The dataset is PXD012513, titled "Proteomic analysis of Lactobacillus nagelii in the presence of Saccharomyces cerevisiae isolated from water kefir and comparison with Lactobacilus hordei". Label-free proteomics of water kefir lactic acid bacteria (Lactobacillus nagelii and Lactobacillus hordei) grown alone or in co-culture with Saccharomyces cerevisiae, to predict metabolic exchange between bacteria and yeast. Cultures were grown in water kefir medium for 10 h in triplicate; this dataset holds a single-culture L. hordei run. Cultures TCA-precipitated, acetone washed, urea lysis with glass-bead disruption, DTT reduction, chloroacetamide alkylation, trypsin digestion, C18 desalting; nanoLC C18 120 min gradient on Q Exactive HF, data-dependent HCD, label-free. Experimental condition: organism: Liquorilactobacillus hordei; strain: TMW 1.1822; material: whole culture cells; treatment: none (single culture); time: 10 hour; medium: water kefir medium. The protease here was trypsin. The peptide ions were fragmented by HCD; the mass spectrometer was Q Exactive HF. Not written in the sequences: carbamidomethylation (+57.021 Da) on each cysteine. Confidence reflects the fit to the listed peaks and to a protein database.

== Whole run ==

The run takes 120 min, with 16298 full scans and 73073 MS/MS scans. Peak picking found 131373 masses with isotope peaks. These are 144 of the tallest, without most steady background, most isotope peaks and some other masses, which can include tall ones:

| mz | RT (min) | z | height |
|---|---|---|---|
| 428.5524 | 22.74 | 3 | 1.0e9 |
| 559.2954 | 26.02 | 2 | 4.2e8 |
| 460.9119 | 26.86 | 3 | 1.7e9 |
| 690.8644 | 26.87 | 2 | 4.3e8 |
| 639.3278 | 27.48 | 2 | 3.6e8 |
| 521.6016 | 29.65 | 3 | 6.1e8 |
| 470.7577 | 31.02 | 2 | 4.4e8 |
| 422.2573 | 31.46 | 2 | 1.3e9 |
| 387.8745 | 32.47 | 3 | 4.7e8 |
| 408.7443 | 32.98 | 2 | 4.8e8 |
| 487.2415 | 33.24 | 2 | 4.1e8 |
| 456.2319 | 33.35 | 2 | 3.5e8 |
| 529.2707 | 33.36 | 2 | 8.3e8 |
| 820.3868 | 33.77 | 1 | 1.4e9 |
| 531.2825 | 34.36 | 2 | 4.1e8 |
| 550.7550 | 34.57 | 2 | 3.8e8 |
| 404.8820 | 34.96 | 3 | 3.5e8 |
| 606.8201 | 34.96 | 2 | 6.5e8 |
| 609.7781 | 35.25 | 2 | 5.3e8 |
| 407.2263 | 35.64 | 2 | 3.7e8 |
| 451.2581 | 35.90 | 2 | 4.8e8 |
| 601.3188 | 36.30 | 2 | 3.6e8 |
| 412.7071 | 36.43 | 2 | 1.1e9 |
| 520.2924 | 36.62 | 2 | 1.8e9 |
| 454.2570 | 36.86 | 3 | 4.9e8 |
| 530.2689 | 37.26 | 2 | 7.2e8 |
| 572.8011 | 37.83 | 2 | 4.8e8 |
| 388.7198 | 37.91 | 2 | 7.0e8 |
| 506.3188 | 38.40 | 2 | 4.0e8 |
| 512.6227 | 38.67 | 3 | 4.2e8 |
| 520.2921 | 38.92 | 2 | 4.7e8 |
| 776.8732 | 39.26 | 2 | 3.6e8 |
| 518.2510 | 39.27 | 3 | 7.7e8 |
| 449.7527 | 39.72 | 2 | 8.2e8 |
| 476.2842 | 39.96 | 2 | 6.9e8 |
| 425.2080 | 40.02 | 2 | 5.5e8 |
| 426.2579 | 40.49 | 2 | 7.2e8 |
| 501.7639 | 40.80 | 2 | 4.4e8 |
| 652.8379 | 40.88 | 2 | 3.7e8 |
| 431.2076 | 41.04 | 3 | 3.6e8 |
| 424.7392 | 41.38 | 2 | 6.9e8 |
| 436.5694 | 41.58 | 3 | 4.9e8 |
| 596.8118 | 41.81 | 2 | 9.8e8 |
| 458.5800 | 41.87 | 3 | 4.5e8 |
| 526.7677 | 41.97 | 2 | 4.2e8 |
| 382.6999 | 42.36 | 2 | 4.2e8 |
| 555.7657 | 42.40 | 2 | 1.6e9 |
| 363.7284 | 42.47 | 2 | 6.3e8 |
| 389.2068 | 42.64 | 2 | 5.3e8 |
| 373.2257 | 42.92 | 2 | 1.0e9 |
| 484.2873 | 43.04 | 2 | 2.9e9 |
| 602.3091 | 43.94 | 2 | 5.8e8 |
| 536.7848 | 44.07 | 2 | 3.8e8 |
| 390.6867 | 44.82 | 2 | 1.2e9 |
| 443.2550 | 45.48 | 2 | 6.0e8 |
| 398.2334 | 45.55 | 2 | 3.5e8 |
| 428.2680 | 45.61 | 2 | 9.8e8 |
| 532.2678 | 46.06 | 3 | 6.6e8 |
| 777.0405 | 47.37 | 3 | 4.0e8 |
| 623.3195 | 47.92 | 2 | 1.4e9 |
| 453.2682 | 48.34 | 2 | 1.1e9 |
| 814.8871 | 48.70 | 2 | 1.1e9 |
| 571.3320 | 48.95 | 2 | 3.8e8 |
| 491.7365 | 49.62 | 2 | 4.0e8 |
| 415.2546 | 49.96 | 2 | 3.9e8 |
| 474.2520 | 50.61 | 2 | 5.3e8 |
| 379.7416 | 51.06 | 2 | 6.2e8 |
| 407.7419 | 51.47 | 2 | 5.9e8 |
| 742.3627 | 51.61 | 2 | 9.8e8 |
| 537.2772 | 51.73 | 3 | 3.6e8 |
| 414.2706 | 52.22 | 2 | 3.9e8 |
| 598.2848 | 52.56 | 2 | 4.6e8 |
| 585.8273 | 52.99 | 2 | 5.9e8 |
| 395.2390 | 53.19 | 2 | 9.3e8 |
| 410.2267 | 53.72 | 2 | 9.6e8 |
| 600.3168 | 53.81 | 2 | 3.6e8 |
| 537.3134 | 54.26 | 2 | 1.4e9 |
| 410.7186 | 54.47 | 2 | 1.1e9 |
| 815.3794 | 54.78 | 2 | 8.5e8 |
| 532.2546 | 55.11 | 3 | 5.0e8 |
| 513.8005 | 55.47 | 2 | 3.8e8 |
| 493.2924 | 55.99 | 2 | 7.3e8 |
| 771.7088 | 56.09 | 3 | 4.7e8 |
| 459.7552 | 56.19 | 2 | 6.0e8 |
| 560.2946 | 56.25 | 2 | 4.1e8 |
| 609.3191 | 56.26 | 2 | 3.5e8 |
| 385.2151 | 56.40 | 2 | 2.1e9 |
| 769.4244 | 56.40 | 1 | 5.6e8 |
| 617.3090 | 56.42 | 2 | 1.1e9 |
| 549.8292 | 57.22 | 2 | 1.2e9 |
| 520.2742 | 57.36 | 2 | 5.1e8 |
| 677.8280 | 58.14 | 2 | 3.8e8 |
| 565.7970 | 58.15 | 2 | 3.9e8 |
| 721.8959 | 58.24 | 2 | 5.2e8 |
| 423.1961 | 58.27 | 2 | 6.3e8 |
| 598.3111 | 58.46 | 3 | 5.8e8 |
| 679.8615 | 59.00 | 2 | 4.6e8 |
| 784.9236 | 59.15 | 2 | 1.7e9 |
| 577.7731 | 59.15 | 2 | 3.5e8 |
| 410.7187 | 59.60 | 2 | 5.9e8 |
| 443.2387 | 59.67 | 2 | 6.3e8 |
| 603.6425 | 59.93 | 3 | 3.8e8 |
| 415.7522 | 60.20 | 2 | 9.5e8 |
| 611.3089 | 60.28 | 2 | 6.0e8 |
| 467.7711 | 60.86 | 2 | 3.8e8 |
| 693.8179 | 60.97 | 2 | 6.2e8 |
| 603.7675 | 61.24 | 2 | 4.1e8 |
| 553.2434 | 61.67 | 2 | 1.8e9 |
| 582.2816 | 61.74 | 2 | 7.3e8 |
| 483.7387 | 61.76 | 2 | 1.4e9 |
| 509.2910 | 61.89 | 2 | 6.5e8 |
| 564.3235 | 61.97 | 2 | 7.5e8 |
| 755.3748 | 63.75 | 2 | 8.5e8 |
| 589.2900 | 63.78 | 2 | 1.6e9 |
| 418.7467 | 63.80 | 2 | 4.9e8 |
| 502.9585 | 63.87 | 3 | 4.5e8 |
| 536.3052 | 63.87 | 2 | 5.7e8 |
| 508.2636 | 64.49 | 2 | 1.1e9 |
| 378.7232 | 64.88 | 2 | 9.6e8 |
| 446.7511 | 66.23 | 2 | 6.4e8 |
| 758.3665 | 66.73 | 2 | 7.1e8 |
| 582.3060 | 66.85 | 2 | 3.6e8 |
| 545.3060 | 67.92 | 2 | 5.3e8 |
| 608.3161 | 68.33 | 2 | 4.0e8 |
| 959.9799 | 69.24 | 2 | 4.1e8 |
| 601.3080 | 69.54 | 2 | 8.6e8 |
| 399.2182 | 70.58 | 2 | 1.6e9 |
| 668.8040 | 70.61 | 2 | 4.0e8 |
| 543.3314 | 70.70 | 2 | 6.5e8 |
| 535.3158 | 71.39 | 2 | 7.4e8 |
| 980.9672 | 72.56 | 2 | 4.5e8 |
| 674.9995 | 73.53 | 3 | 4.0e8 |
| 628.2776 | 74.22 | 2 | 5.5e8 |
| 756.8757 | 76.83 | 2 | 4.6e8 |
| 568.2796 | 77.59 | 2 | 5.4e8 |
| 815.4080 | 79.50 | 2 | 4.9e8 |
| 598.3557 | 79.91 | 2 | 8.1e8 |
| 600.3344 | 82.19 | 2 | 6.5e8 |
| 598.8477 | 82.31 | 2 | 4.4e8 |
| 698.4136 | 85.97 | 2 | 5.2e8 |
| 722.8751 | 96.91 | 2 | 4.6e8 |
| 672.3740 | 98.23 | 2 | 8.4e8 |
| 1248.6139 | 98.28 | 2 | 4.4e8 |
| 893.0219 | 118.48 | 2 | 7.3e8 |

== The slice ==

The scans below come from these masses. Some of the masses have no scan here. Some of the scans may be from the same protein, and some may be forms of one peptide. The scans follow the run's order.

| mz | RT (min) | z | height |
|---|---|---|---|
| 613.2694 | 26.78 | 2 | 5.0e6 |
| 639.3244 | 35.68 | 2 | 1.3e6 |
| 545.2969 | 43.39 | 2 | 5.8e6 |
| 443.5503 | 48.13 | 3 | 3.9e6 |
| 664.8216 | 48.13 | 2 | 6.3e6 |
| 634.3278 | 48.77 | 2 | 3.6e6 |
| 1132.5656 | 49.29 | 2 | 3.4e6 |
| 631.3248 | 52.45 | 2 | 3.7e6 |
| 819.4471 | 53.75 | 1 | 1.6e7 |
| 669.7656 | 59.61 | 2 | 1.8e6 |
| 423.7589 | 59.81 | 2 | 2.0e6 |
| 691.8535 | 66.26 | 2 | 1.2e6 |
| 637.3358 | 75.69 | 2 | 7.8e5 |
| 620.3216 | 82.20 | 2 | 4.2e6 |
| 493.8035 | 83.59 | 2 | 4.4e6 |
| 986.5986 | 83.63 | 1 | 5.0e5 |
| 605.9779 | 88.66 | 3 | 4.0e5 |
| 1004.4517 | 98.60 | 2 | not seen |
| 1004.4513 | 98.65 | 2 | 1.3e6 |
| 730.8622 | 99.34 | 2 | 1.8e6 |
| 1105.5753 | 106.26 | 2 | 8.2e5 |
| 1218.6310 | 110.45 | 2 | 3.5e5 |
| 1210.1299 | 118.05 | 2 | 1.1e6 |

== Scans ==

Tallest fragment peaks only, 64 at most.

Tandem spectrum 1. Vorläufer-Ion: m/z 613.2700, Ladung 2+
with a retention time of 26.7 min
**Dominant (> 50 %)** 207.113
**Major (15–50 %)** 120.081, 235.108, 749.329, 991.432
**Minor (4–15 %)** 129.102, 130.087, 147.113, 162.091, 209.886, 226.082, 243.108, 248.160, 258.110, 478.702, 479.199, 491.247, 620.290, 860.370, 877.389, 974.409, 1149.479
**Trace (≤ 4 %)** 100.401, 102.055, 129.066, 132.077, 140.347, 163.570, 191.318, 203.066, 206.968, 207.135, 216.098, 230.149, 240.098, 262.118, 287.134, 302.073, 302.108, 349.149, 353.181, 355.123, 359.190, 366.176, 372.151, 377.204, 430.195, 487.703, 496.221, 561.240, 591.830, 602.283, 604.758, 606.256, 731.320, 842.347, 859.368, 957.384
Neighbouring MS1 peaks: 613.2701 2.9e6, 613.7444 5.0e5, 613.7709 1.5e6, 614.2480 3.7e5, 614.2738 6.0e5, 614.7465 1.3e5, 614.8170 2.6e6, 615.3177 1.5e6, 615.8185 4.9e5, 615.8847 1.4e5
Peak identities: 147.11 = y1; 248.16 = y2; 377.20 = y3; 491.25 = y4; 620.29 = y5; 749.33 = y6; 877.39 = y7; 991.43 = y8; 496.22 = y8^2; 235.11 = b2; 349.15 = b3; 606.26 = b5; 129.10 = y1-H2O; 130.09 = y1-NH3; 230.15 = y2-H2O; 359.19 = y3-H2O; 602.28 = y5-H2O; 731.32 = y6-H2O; 860.37 = y7-NH3; 430.20 = y7-H2O^2; 974.41 = y8-NH3; 487.70 = y8-NH3^2; 561.24 = y9-NH3^2; 207.11 = a2; 604.76 = parent-NH3^2; 240.10 = internal QE-H2O; 243.11 = internal NQ; 258.11 = internal QE; 262.12 = internal FN; 372.15 = internal NQE; 102.06 = imm E; 120.08 = imm F
Best match: SFNQEENETK (confident, 99%)
Source protein: Multidrug ABC transporter ATP-binding protein (BSQ49_08875, A0A3S6QRD2, Liquorilactobacillus hordei)

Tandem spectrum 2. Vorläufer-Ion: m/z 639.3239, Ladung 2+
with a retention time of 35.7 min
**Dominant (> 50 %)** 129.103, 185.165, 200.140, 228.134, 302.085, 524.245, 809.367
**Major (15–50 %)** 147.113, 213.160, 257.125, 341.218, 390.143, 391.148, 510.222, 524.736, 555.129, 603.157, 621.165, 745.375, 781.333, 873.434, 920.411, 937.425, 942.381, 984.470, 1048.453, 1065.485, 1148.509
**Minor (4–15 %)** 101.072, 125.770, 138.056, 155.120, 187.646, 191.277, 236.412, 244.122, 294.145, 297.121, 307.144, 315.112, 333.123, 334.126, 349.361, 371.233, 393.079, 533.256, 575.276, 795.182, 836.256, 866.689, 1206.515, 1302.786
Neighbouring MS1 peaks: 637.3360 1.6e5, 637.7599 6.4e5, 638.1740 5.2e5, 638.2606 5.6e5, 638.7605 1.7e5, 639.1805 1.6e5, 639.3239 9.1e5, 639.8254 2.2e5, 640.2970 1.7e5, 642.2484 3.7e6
Peak identities: 147.11 = y1; 294.15 = y2; 510.22 = y4; 809.37 = y7; 937.43 = y8; 1065.49 = y9; 533.26 = y9^2; 213.16 = b2; 341.22 = b3; 129.10 = y1-H2O; 745.38 = y7-CH4SO; 873.43 = y8-CH4SO; 920.41 = y8-NH3; 1048.45 = y9-NH3; 524.25 = y9-H2O^2; 524.74 = y9-NH3^2; 185.17 = a2; 101.07 = imm Q
Best match: LVQQGLESEM[Oxidation]K (confident, 99%)
Source protein: Multidrug ABC transporter ATP-binding protein (BSQ49_08875, A0A3S6QRD2, Liquorilactobacillus hordei)

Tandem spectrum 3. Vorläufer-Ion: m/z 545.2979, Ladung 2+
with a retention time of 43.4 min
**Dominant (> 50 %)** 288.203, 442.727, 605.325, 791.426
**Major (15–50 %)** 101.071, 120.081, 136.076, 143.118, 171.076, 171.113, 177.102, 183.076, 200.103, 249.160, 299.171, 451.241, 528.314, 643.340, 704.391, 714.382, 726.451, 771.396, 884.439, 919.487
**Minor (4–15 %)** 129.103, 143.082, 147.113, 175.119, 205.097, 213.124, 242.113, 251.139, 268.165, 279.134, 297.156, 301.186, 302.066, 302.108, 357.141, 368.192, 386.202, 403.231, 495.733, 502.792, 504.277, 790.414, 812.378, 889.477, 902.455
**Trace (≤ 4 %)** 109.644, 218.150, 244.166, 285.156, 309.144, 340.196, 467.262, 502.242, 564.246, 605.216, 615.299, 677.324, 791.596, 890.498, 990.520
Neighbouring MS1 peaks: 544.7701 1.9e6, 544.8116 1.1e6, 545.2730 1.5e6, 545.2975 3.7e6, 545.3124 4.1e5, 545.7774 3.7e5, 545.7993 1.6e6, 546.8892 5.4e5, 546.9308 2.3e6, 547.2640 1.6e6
Peak identities: 175.12 = y1; 288.20 = y2; 403.23 = y3; 504.28 = y4; 605.33 = y5; 704.39 = y6; 791.43 = y7; 919.49 = y8; 990.52 = y9; 171.11 = b2; 299.17 = b3; 386.20 = b4; 902.46 = y8-NH3; 451.24 = y8-H2O^2; 368.19 = b4-H2O; 467.26 = b5-H2O; 143.12 = a2; 200.10 = internal AQ; 101.07 = imm Q
Best match: VAQSVTTDLR (confident, 99%)
Source protein: Multidrug ABC transporter ATP-binding protein (BSQ49_08875, A0A3S6QRD2, Liquorilactobacillus hordei)

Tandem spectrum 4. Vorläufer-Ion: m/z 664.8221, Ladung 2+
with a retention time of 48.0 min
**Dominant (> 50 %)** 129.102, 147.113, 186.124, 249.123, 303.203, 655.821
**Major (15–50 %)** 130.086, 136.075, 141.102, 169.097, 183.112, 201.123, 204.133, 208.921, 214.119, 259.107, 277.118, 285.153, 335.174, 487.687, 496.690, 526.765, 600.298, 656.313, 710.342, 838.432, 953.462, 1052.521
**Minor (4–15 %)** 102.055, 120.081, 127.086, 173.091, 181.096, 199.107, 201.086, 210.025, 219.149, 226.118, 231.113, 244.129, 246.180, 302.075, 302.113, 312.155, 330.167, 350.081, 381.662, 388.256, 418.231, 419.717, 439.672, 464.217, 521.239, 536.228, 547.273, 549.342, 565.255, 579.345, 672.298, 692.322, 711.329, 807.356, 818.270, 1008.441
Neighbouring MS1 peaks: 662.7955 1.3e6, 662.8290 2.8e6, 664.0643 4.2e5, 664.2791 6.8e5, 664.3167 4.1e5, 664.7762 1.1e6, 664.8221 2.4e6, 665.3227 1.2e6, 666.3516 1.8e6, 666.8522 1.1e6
Peak identities: 147.11 = y1; 246.18 = y2; 303.20 = y3; 418.23 = y4; 547.27 = y5; 710.34 = y6; 838.43 = y7; 419.72 = y7^2; 953.46 = y8; 1052.52 = y9; 526.77 = y9^2; 600.30 = y10^2; 277.12 = b2; 129.10 = y1-H2O; 130.09 = y1-NH3; 692.32 = y6-H2O; 259.11 = b2-H2O; 1008.44 = b8-H2O; 102.06 = a1; 249.12 = a2; 655.82 = parent-H2O^2; 656.31 = parent-NH3^2; 244.13 = internal DK; 120.08 = imm F; 136.08 = imm Y
Best match: EFVDKYEDGVK (confident, 99%)
Source protein: Multidrug ABC transporter ATP-binding protein (BSQ49_08875, A0A3S6QRD2, Liquorilactobacillus hordei)

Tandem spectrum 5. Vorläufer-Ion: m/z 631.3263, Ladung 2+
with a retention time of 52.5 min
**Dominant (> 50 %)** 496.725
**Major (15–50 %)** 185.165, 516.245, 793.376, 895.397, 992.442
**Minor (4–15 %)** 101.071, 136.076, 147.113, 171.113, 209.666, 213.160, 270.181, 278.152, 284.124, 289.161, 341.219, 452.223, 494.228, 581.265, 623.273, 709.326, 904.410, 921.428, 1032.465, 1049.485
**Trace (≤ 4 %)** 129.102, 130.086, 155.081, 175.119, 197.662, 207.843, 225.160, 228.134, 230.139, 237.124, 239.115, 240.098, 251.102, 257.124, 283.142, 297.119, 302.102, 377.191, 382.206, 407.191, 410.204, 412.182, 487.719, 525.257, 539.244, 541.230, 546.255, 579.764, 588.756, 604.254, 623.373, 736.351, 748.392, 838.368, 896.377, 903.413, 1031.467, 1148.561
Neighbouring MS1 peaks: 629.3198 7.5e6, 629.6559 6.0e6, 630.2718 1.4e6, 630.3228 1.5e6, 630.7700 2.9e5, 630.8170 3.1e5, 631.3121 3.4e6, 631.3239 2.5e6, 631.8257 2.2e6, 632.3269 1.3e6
Relative to scan 2, this peptide measures about 16.00 Da lighter. Shared peaks include scan 2's b2, b3 and y1. Shifted by that mass: that scan's y2 to 278.15, y4 to 494.23, y7 to 793.38, y8 to 921.43, y9 to 1049.49.
Peak identities: 147.11 = y1; 278.15 = y2; 407.19 = y3; 494.23 = y4; 623.27 = y5; 736.35 = y6; 793.38 = y7; 921.43 = y8; 1049.49 = y9; 525.26 = y9^2; 1148.56 = y10; 213.16 = b2; 341.22 = b3; 129.10 = y1-H2O; 130.09 = y1-NH3; 903.41 = y8-H2O; 904.41 = y8-NH3; 452.22 = y8-H2O^2; 1031.47 = y9-H2O; 1032.47 = y9-NH3; 516.25 = y9-H2O^2; 185.17 = a2; 101.07 = imm Q
Best match: LVQQGLESEMK (confident, 99%)
Source protein: Multidrug ABC transporter ATP-binding protein (BSQ49_08875, A0A3S6QRD2, Liquorilactobacillus hordei)
Likely interfering peptide: LGVPGEQEYGGR [z=2] - 171.11 = b2; 175.12 = y1; 270.18 = b3; 289.16 = y3; 581.27 = y5; 709.33 = y6; 838.37 = y7; 992.44 = y9

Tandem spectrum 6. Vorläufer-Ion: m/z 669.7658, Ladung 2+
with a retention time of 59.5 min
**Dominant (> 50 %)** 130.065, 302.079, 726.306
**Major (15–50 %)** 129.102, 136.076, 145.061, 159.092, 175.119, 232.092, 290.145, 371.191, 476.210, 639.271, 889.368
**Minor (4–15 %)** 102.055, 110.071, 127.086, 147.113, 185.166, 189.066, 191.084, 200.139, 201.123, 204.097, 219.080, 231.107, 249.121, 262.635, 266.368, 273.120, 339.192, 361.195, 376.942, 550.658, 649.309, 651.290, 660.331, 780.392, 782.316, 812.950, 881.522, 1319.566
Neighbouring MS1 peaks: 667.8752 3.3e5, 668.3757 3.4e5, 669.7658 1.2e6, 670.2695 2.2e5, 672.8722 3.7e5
Peak identities: none
Best match: unassigned

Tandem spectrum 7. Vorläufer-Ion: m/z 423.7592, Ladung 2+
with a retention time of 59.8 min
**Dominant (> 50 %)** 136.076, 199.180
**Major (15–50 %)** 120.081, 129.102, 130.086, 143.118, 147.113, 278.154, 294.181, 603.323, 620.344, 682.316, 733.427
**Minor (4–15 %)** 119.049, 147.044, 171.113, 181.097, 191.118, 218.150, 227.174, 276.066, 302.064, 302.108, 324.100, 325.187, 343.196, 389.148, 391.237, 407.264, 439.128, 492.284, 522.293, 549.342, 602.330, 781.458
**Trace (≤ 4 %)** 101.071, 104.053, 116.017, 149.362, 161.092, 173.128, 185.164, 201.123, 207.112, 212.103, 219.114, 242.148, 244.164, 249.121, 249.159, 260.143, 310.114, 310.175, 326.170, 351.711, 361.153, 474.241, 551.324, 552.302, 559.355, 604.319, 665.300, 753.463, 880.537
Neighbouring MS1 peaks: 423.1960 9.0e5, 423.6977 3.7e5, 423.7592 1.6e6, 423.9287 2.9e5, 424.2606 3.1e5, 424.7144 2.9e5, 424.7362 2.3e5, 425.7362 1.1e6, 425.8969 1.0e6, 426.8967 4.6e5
Peak identities: 147.11 = y1; 278.15 = y2; 391.24 = y3; 492.28 = y4; 620.34 = y5; 733.43 = y6; 227.17 = b2; 129.10 = y1-H2O; 130.09 = y1-NH3; 260.14 = y2-H2O; 602.33 = y5-H2O; 603.32 = y5-NH3; 199.18 = a2; 325.19 = internal LQT-H2O; 343.20 = internal LQT; 474.24 = internal QTIM; 101.07 = imm Q; 104.05 = imm M
Best match: LLQTIMK (confident, 99%)
Source protein: Multidrug ABC transporter ATP-binding protein (BSQ49_08875, A0A3S6QRD2, Liquorilactobacillus hordei)

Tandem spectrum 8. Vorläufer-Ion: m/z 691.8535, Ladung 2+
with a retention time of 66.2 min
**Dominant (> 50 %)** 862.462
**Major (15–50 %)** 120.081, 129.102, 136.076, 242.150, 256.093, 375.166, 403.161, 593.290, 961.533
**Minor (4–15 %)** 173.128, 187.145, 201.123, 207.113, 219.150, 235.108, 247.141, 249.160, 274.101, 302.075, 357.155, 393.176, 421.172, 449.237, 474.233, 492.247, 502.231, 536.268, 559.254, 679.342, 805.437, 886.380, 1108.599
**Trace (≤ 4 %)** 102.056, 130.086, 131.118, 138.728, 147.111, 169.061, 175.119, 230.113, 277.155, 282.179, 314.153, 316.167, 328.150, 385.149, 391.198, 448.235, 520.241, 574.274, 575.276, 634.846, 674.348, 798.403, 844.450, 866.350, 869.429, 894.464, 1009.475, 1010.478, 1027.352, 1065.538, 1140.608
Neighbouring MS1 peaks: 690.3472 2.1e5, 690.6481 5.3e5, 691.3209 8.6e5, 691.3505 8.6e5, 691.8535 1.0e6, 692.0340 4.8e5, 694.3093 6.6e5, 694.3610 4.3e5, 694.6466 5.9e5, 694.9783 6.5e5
Peak identities: 147.11 = y1; 449.24 = y5; 536.27 = y6; 593.29 = y7; 805.44 = y9; 862.46 = y10; 961.53 = y11; 1108.60 = y12; 274.10 = b3; 421.17 = b4; 520.24 = b5; 129.10 = y1-H2O; 130.09 = y1-NH3; 575.28 = y7-H2O; 674.35 = y8-H2O; 844.45 = y10-H2O; 169.06 = b2-H2O; 256.09 = b3-H2O; 403.16 = b4-H2O; 502.23 = b5-H2O; 559.25 = b6-H2O; 102.06 = a1; 393.18 = a4; 492.25 = a5; 207.11 = internal SF-CO; 235.11 = internal SF; 391.20 = internal GSFV; 120.08 = imm F
Best match: EGSFVGIVGSTGSGK with an M+1 precursor (confident, 99%)
Source protein: Multidrug ABC transporter ATP-binding protein (BSQ49_08875, A0A3S6QRD2, Liquorilactobacillus hordei)

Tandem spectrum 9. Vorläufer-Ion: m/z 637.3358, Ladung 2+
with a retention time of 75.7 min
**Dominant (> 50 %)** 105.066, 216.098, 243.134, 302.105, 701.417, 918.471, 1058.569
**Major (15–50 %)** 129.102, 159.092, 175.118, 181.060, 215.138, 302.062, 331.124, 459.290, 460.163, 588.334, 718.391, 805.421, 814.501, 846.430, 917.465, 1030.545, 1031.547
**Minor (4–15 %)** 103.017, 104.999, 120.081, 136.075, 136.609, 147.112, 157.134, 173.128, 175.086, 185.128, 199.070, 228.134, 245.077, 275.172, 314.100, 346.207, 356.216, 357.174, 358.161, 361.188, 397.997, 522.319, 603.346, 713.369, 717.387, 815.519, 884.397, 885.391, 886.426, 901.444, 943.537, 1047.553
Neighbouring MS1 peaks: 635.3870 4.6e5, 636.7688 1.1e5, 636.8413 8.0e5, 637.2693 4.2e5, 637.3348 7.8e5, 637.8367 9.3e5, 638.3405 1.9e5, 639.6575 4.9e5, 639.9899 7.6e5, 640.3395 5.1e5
Peak identities: 147.11 = y1; 275.17 = y2; 346.21 = y3; 459.29 = y4; 588.33 = y5; 701.42 = y6; 814.50 = y7; 943.54 = y8; 1058.57 = y9; 216.10 = b2; 331.12 = b3; 460.16 = b4; 129.10 = y1-H2O; 199.07 = b2-NH3; 314.10 = b3-NH3; 356.22 = internal ELL; 358.16 = internal DEL
Best match: SQDELLELAQK (confident, 99%)
Source protein: Lactate utilization protein C (BSQ49_00490, A0A3Q8C8B3, Liquorilactobacillus hordei)

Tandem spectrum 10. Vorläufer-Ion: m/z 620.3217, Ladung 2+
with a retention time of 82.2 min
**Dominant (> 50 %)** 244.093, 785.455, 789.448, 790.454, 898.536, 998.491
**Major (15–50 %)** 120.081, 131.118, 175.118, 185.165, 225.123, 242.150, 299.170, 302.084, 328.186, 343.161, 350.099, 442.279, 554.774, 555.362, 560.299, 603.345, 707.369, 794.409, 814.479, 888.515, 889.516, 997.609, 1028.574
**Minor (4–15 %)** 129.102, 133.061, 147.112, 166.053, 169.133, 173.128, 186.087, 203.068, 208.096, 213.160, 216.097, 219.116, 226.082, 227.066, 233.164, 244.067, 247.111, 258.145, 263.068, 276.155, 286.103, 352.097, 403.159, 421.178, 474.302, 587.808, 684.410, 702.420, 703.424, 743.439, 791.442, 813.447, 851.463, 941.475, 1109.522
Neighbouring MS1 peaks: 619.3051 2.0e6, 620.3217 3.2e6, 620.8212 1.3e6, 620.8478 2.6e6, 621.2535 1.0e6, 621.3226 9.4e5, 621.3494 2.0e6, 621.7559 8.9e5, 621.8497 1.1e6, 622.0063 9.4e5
Peak identities: 147.11 = y1; 276.16 = y2; 560.30 = y5; 707.37 = y6; 794.41 = y7; 941.48 = y8; 998.49 = y9; 242.15 = b2; 299.17 = b3; 129.10 = y1-H2O; 258.15 = y2-H2O; 1109.52 = y10-NH3; 554.77 = y10-H2O^2; 225.12 = b2-NH3; 120.08 = imm F
Best match: IQGFSFGNIEK (confident, 99%)
Source protein: Multidrug ABC transporter ATP-binding protein (BSQ49_08875, A0A3S6QRD2, Liquorilactobacillus hordei)
Likely interfering peptide: DQVLTEIPLGR [z=2] - 175.12 = y1; 244.09 = b2; 343.16 = b3; 442.28 = y4; 555.36 = y5; 785.46 = y7; 898.54 = y8

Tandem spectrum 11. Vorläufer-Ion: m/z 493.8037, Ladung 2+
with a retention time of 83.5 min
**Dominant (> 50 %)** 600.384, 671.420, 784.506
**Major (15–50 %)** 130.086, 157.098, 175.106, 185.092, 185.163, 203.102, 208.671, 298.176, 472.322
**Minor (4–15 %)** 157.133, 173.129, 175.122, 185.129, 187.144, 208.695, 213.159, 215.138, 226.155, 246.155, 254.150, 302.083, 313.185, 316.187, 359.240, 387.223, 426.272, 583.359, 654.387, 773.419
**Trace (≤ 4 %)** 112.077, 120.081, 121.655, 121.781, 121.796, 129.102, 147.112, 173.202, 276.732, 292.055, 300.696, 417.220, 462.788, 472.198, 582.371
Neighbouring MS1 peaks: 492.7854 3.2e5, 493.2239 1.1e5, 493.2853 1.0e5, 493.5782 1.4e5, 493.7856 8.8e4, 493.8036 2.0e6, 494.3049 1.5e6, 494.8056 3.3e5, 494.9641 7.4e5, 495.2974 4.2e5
Peak identities: 175.12 = y1; 246.16 = y2; 359.24 = y3; 472.32 = y4; 600.38 = y5; 300.70 = y5^2; 671.42 = y6; 784.51 = y7; 203.10 = b2; 316.19 = b3; 387.22 = b4; 583.36 = y5-NH3; 654.39 = y6-NH3; 185.09 = b2-H2O; 298.18 = b3-H2O; 175.11 = a2; 157.13 = internal LA-CO; 185.13 = internal LA; 187.14 = internal TL-CO; 215.14 = internal TL; 313.19 = internal LAQ; 426.27 = internal LAQL
Best match: TTLAQLIAR (confident, 99%)
Source protein: Multidrug ABC transporter ATP-binding protein (BSQ49_08875, A0A3S6QRD2, Liquorilactobacillus hordei)

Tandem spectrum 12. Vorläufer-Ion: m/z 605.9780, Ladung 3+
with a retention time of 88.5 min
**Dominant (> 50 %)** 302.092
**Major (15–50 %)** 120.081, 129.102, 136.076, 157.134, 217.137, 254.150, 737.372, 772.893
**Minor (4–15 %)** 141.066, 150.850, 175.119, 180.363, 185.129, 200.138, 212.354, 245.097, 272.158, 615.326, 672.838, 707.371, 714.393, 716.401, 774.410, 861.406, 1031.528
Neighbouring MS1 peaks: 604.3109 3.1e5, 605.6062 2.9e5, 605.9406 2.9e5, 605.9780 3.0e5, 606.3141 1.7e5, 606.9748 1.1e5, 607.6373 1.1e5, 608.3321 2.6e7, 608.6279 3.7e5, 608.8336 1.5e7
Peak identities: 175.12 = y1; 774.41 = y6; 1031.53 = y8; 672.84 = y11^2; 737.37 = y12^2; 772.89 = y13^2; 272.16 = b3; 141.07 = b2-H2O; 254.15 = b3-H2O
Best match: GTIAEALEWAKEDQVR (probable, 90%)
Source protein: Ribosomal RNA small subunit methyltransferase I (rsmI, A0A3S6QMU2, Liquorilactobacillus hordei)

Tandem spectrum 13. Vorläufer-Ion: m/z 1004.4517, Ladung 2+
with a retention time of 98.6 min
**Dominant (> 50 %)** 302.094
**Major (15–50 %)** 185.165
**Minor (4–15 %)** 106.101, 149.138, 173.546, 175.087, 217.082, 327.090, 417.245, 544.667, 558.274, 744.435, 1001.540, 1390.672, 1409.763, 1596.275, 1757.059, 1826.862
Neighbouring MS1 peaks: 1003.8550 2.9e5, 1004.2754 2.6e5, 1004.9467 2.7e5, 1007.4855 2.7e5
Peak identities: 417.25 = y4; 744.44 = y7; 1001.54 = y9; 1390.67 = y12
Best match: SDATNEEMEWALDVAQAK (possible, 60%) or another sequence or form (possible, 40%)
Source protein: Multidrug ABC transporter ATP-binding protein (BSQ49_08875, A0A3S6QRD2, Liquorilactobacillus hordei), if the peptide is right

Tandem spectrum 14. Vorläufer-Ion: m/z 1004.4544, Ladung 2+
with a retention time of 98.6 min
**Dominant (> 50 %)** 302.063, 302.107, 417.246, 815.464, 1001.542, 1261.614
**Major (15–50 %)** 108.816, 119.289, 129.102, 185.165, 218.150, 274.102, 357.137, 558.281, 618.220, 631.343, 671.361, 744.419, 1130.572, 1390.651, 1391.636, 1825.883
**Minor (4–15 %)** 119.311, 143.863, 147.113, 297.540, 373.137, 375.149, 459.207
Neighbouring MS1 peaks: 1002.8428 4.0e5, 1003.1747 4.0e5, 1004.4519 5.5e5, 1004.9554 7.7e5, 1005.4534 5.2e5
Peak identities: 147.11 = y1; 218.15 = y2; 417.25 = y4; 631.34 = y6; 744.42 = y7; 815.46 = y8; 1001.54 = y9; 1130.57 = y10; 1261.61 = y11; 1390.65 = y12; 274.10 = b3; 375.15 = b4; 129.10 = y1-H2O; 357.14 = b4-H2O; 373.14 = internal NEE
Best match: SDATNEEMEWALDVAQAK (confident, 99%)
Source protein: Multidrug ABC transporter ATP-binding protein (BSQ49_08875, A0A3S6QRD2, Liquorilactobacillus hordei)

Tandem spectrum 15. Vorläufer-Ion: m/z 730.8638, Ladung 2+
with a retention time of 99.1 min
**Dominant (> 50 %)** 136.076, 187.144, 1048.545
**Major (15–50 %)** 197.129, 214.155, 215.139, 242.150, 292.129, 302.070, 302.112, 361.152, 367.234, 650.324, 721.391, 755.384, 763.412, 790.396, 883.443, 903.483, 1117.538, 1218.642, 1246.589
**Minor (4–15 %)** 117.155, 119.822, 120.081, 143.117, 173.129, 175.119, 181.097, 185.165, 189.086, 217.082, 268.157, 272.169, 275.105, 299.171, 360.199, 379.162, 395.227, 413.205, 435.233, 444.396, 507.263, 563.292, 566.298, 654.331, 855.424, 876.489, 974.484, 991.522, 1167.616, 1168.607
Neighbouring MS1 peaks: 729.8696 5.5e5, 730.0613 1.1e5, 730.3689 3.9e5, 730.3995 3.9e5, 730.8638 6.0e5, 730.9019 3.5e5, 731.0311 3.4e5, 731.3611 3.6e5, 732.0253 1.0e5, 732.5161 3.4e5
Peak identities: 175.12 = y1; 360.20 = y4; 507.26 = y5; 654.33 = y6; 755.38 = y7; 883.44 = y8; 1117.54 = y10; 1246.59 = y11; 215.14 = b2; 197.13 = b2-H2O; 413.21 = b4-H2O; 187.14 = a2; 120.08 = imm F
Best match: TLESFQTFFGGAR (confident, 99%)
Source protein: Ribosomal RNA small subunit methyltransferase I (rsmI, A0A3S6QMU2, Liquorilactobacillus hordei)
Likely interfering peptide: QLGIGDLLSQYPR [z=2] - 242.15 = b2; 299.17 = b3; 435.23 = y3; 563.29 = y4; 650.32 = y5; 763.41 = y6; 876.49 = y7; 991.52 = y8; 1048.55 = y9; 1218.64 = y11

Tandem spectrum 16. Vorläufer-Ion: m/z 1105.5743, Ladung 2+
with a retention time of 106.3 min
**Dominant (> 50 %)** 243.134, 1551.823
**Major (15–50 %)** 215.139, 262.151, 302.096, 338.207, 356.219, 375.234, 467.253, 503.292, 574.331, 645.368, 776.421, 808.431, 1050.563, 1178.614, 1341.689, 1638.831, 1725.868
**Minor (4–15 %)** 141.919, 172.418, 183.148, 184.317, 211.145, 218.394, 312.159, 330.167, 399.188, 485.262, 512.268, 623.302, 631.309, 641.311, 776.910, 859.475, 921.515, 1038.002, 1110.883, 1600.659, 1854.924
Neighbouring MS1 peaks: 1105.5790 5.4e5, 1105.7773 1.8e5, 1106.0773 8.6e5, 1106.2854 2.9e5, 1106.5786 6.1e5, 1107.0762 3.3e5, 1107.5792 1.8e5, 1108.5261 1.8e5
Peak identities: 262.15 = y2; 375.23 = y3; 503.29 = y4; 574.33 = y5; 645.37 = y6; 808.43 = y7; 921.52 = y8; 1050.56 = y9; 1178.61 = y10; 1341.69 = y11; 1551.82 = y13; 776.42 = y13^2; 1638.83 = y14; 1725.87 = y15; 1854.92 = y16; 243.13 = b2; 356.22 = b3; 485.26 = b4; 338.21 = b3-H2O; 467.25 = b4-H2O; 641.31 = b6-H2O; 215.14 = a2; 183.15 = internal PI-CO; 211.15 = internal PI; 330.17 = internal LES; 631.31 = internal PIYQE
Best match: ELLESSPIYQEIYAAQLSR (confident, 99%)
Source protein: Multidrug ABC transporter ATP-binding protein (BSQ49_08875, A0A3S6QRD2, Liquorilactobacillus hordei)

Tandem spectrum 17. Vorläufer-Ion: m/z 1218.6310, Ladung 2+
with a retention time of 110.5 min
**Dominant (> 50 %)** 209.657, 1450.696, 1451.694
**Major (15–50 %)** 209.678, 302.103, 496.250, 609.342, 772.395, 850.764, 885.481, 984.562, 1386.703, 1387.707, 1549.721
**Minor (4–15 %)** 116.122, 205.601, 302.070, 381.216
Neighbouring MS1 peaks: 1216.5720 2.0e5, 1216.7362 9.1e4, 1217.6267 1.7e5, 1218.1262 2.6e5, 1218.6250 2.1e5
Peak identities: 1450.70 = y13; 496.25 = b5; 772.40 = b7; 885.48 = b8; 1386.70 = y13-CH4SO; 1387.71 = y13-CH4SO 13C; 1451.69 = y13 13C
Best match: NPQGVLYLVPTPIGNLGDM[Oxidation]TYR with an M+2 precursor (possible, 60%) or another sequence or form (possible, 40%)
Source protein: Ribosomal RNA small subunit methyltransferase I (rsmI, A0A3S6QMU2, Liquorilactobacillus hordei), if the peptide is right

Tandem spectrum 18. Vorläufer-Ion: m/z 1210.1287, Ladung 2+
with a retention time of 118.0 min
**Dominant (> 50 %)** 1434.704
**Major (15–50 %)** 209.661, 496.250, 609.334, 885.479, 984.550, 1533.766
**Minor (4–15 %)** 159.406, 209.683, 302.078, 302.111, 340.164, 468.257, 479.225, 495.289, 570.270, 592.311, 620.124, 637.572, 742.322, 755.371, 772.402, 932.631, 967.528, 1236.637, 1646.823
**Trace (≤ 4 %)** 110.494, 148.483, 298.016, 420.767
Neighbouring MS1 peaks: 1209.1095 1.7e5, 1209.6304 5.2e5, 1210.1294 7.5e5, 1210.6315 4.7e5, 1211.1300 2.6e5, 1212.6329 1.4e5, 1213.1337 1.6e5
Peak identities: 570.27 = y4; 742.32 = y6; 1434.70 = y13; 1533.77 = y14; 340.16 = b3; 496.25 = b5; 609.33 = b6; 772.40 = b7; 885.48 = b8; 984.55 = b9; 479.23 = b5-NH3; 592.31 = b6-NH3; 755.37 = b7-NH3; 967.53 = b9-NH3; 468.26 = a5; 495.29 = internal PQGVL
Best match: NPQGVLYLVPTPIGNLGDMTYR with an M+1 precursor (probable, 90%)
Source protein: Ribosomal RNA small subunit methyltransferase I (rsmI, A0A3S6QMU2, Liquorilactobacillus hordei)

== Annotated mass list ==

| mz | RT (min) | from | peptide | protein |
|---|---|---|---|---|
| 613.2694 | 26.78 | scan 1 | SFNQEENETK | Multidrug ABC transporter ATP-binding protein (A0A3S6QRD2) |
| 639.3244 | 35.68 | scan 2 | LVQQGLESEM[Oxidation]K | Multidrug ABC transporter ATP-binding protein (A0A3S6QRD2) |
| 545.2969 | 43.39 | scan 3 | VAQSVTTDLR | Multidrug ABC transporter ATP-binding protein (A0A3S6QRD2) |
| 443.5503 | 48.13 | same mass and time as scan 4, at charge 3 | EFVDKYEDGVK | Multidrug ABC transporter ATP-binding protein (A0A3S6QRD2) |
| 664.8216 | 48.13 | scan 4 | EFVDKYEDGVK | Multidrug ABC transporter ATP-binding protein (A0A3S6QRD2) |
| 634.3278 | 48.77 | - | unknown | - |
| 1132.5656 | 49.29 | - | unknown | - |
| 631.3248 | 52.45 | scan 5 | LVQQGLESEMK | Multidrug ABC transporter ATP-binding protein (A0A3S6QRD2) |
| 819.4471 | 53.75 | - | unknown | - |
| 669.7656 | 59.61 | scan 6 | unknown | - |
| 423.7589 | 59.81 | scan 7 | LLQTIMK | Multidrug ABC transporter ATP-binding protein (A0A3S6QRD2) |
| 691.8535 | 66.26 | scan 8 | EGSFVGIVGSTGSGK with an M+1 precursor | Multidrug ABC transporter ATP-binding protein (A0A3S6QRD2) |
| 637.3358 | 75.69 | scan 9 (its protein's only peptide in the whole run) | SQDELLELAQK | Lactate utilization protein C (A0A3Q8C8B3) (rests on one peptide) |
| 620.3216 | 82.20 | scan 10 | IQGFSFGNIEK | Multidrug ABC transporter ATP-binding protein (A0A3S6QRD2) |
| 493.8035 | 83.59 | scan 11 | TTLAQLIAR | Multidrug ABC transporter ATP-binding protein (A0A3S6QRD2) |
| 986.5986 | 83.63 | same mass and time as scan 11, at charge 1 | TTLAQLIAR | Multidrug ABC transporter ATP-binding protein (A0A3S6QRD2) |
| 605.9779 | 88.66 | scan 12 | GTIAEALEWAKEDQVR | rsmI |
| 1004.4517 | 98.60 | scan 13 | SDATNEEMEWALDVAQAK (uncertain) | Multidrug ABC transporter ATP-binding protein (A0A3S6QRD2), if the peptide is right |
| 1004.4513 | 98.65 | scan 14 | SDATNEEMEWALDVAQAK | Multidrug ABC transporter ATP-binding protein (A0A3S6QRD2) |
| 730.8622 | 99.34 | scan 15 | TLESFQTFFGGAR | rsmI |
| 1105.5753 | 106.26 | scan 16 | ELLESSPIYQEIYAAQLSR | Multidrug ABC transporter ATP-binding protein (A0A3S6QRD2) |
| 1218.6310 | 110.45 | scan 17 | NPQGVLYLVPTPIGNLGDM[Oxidation]TYR with an M+2 precursor (uncertain) | rsmI, if the peptide is right |
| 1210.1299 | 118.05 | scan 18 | NPQGVLYLVPTPIGNLGDMTYR with an M+1 precursor | rsmI |

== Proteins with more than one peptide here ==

- Scans 1, 2, 3, 4, 5, 7, 8, 10, 11, 14 and 16: 10 peptides of Multidrug ABC transporter ATP-binding protein (BSQ49_08875, A0A3S6QRD2, Liquorilactobacillus hordei). These scans cover residues 35-41, 79-88, 95-105, 206-215, 356-379, 430-458, 505-515 and 551-569 of its 574 residues. Scan 13 may belong here too.
- Scans 12, 15 and 18: 3 peptides of Ribosomal RNA small subunit methyltransferase I (rsmI, A0A3S6QMU2, Liquorilactobacillus hordei). These scans cover residues 13-34, 182-194 and 212-227 of its 296 residues. Scan 17 may belong here too.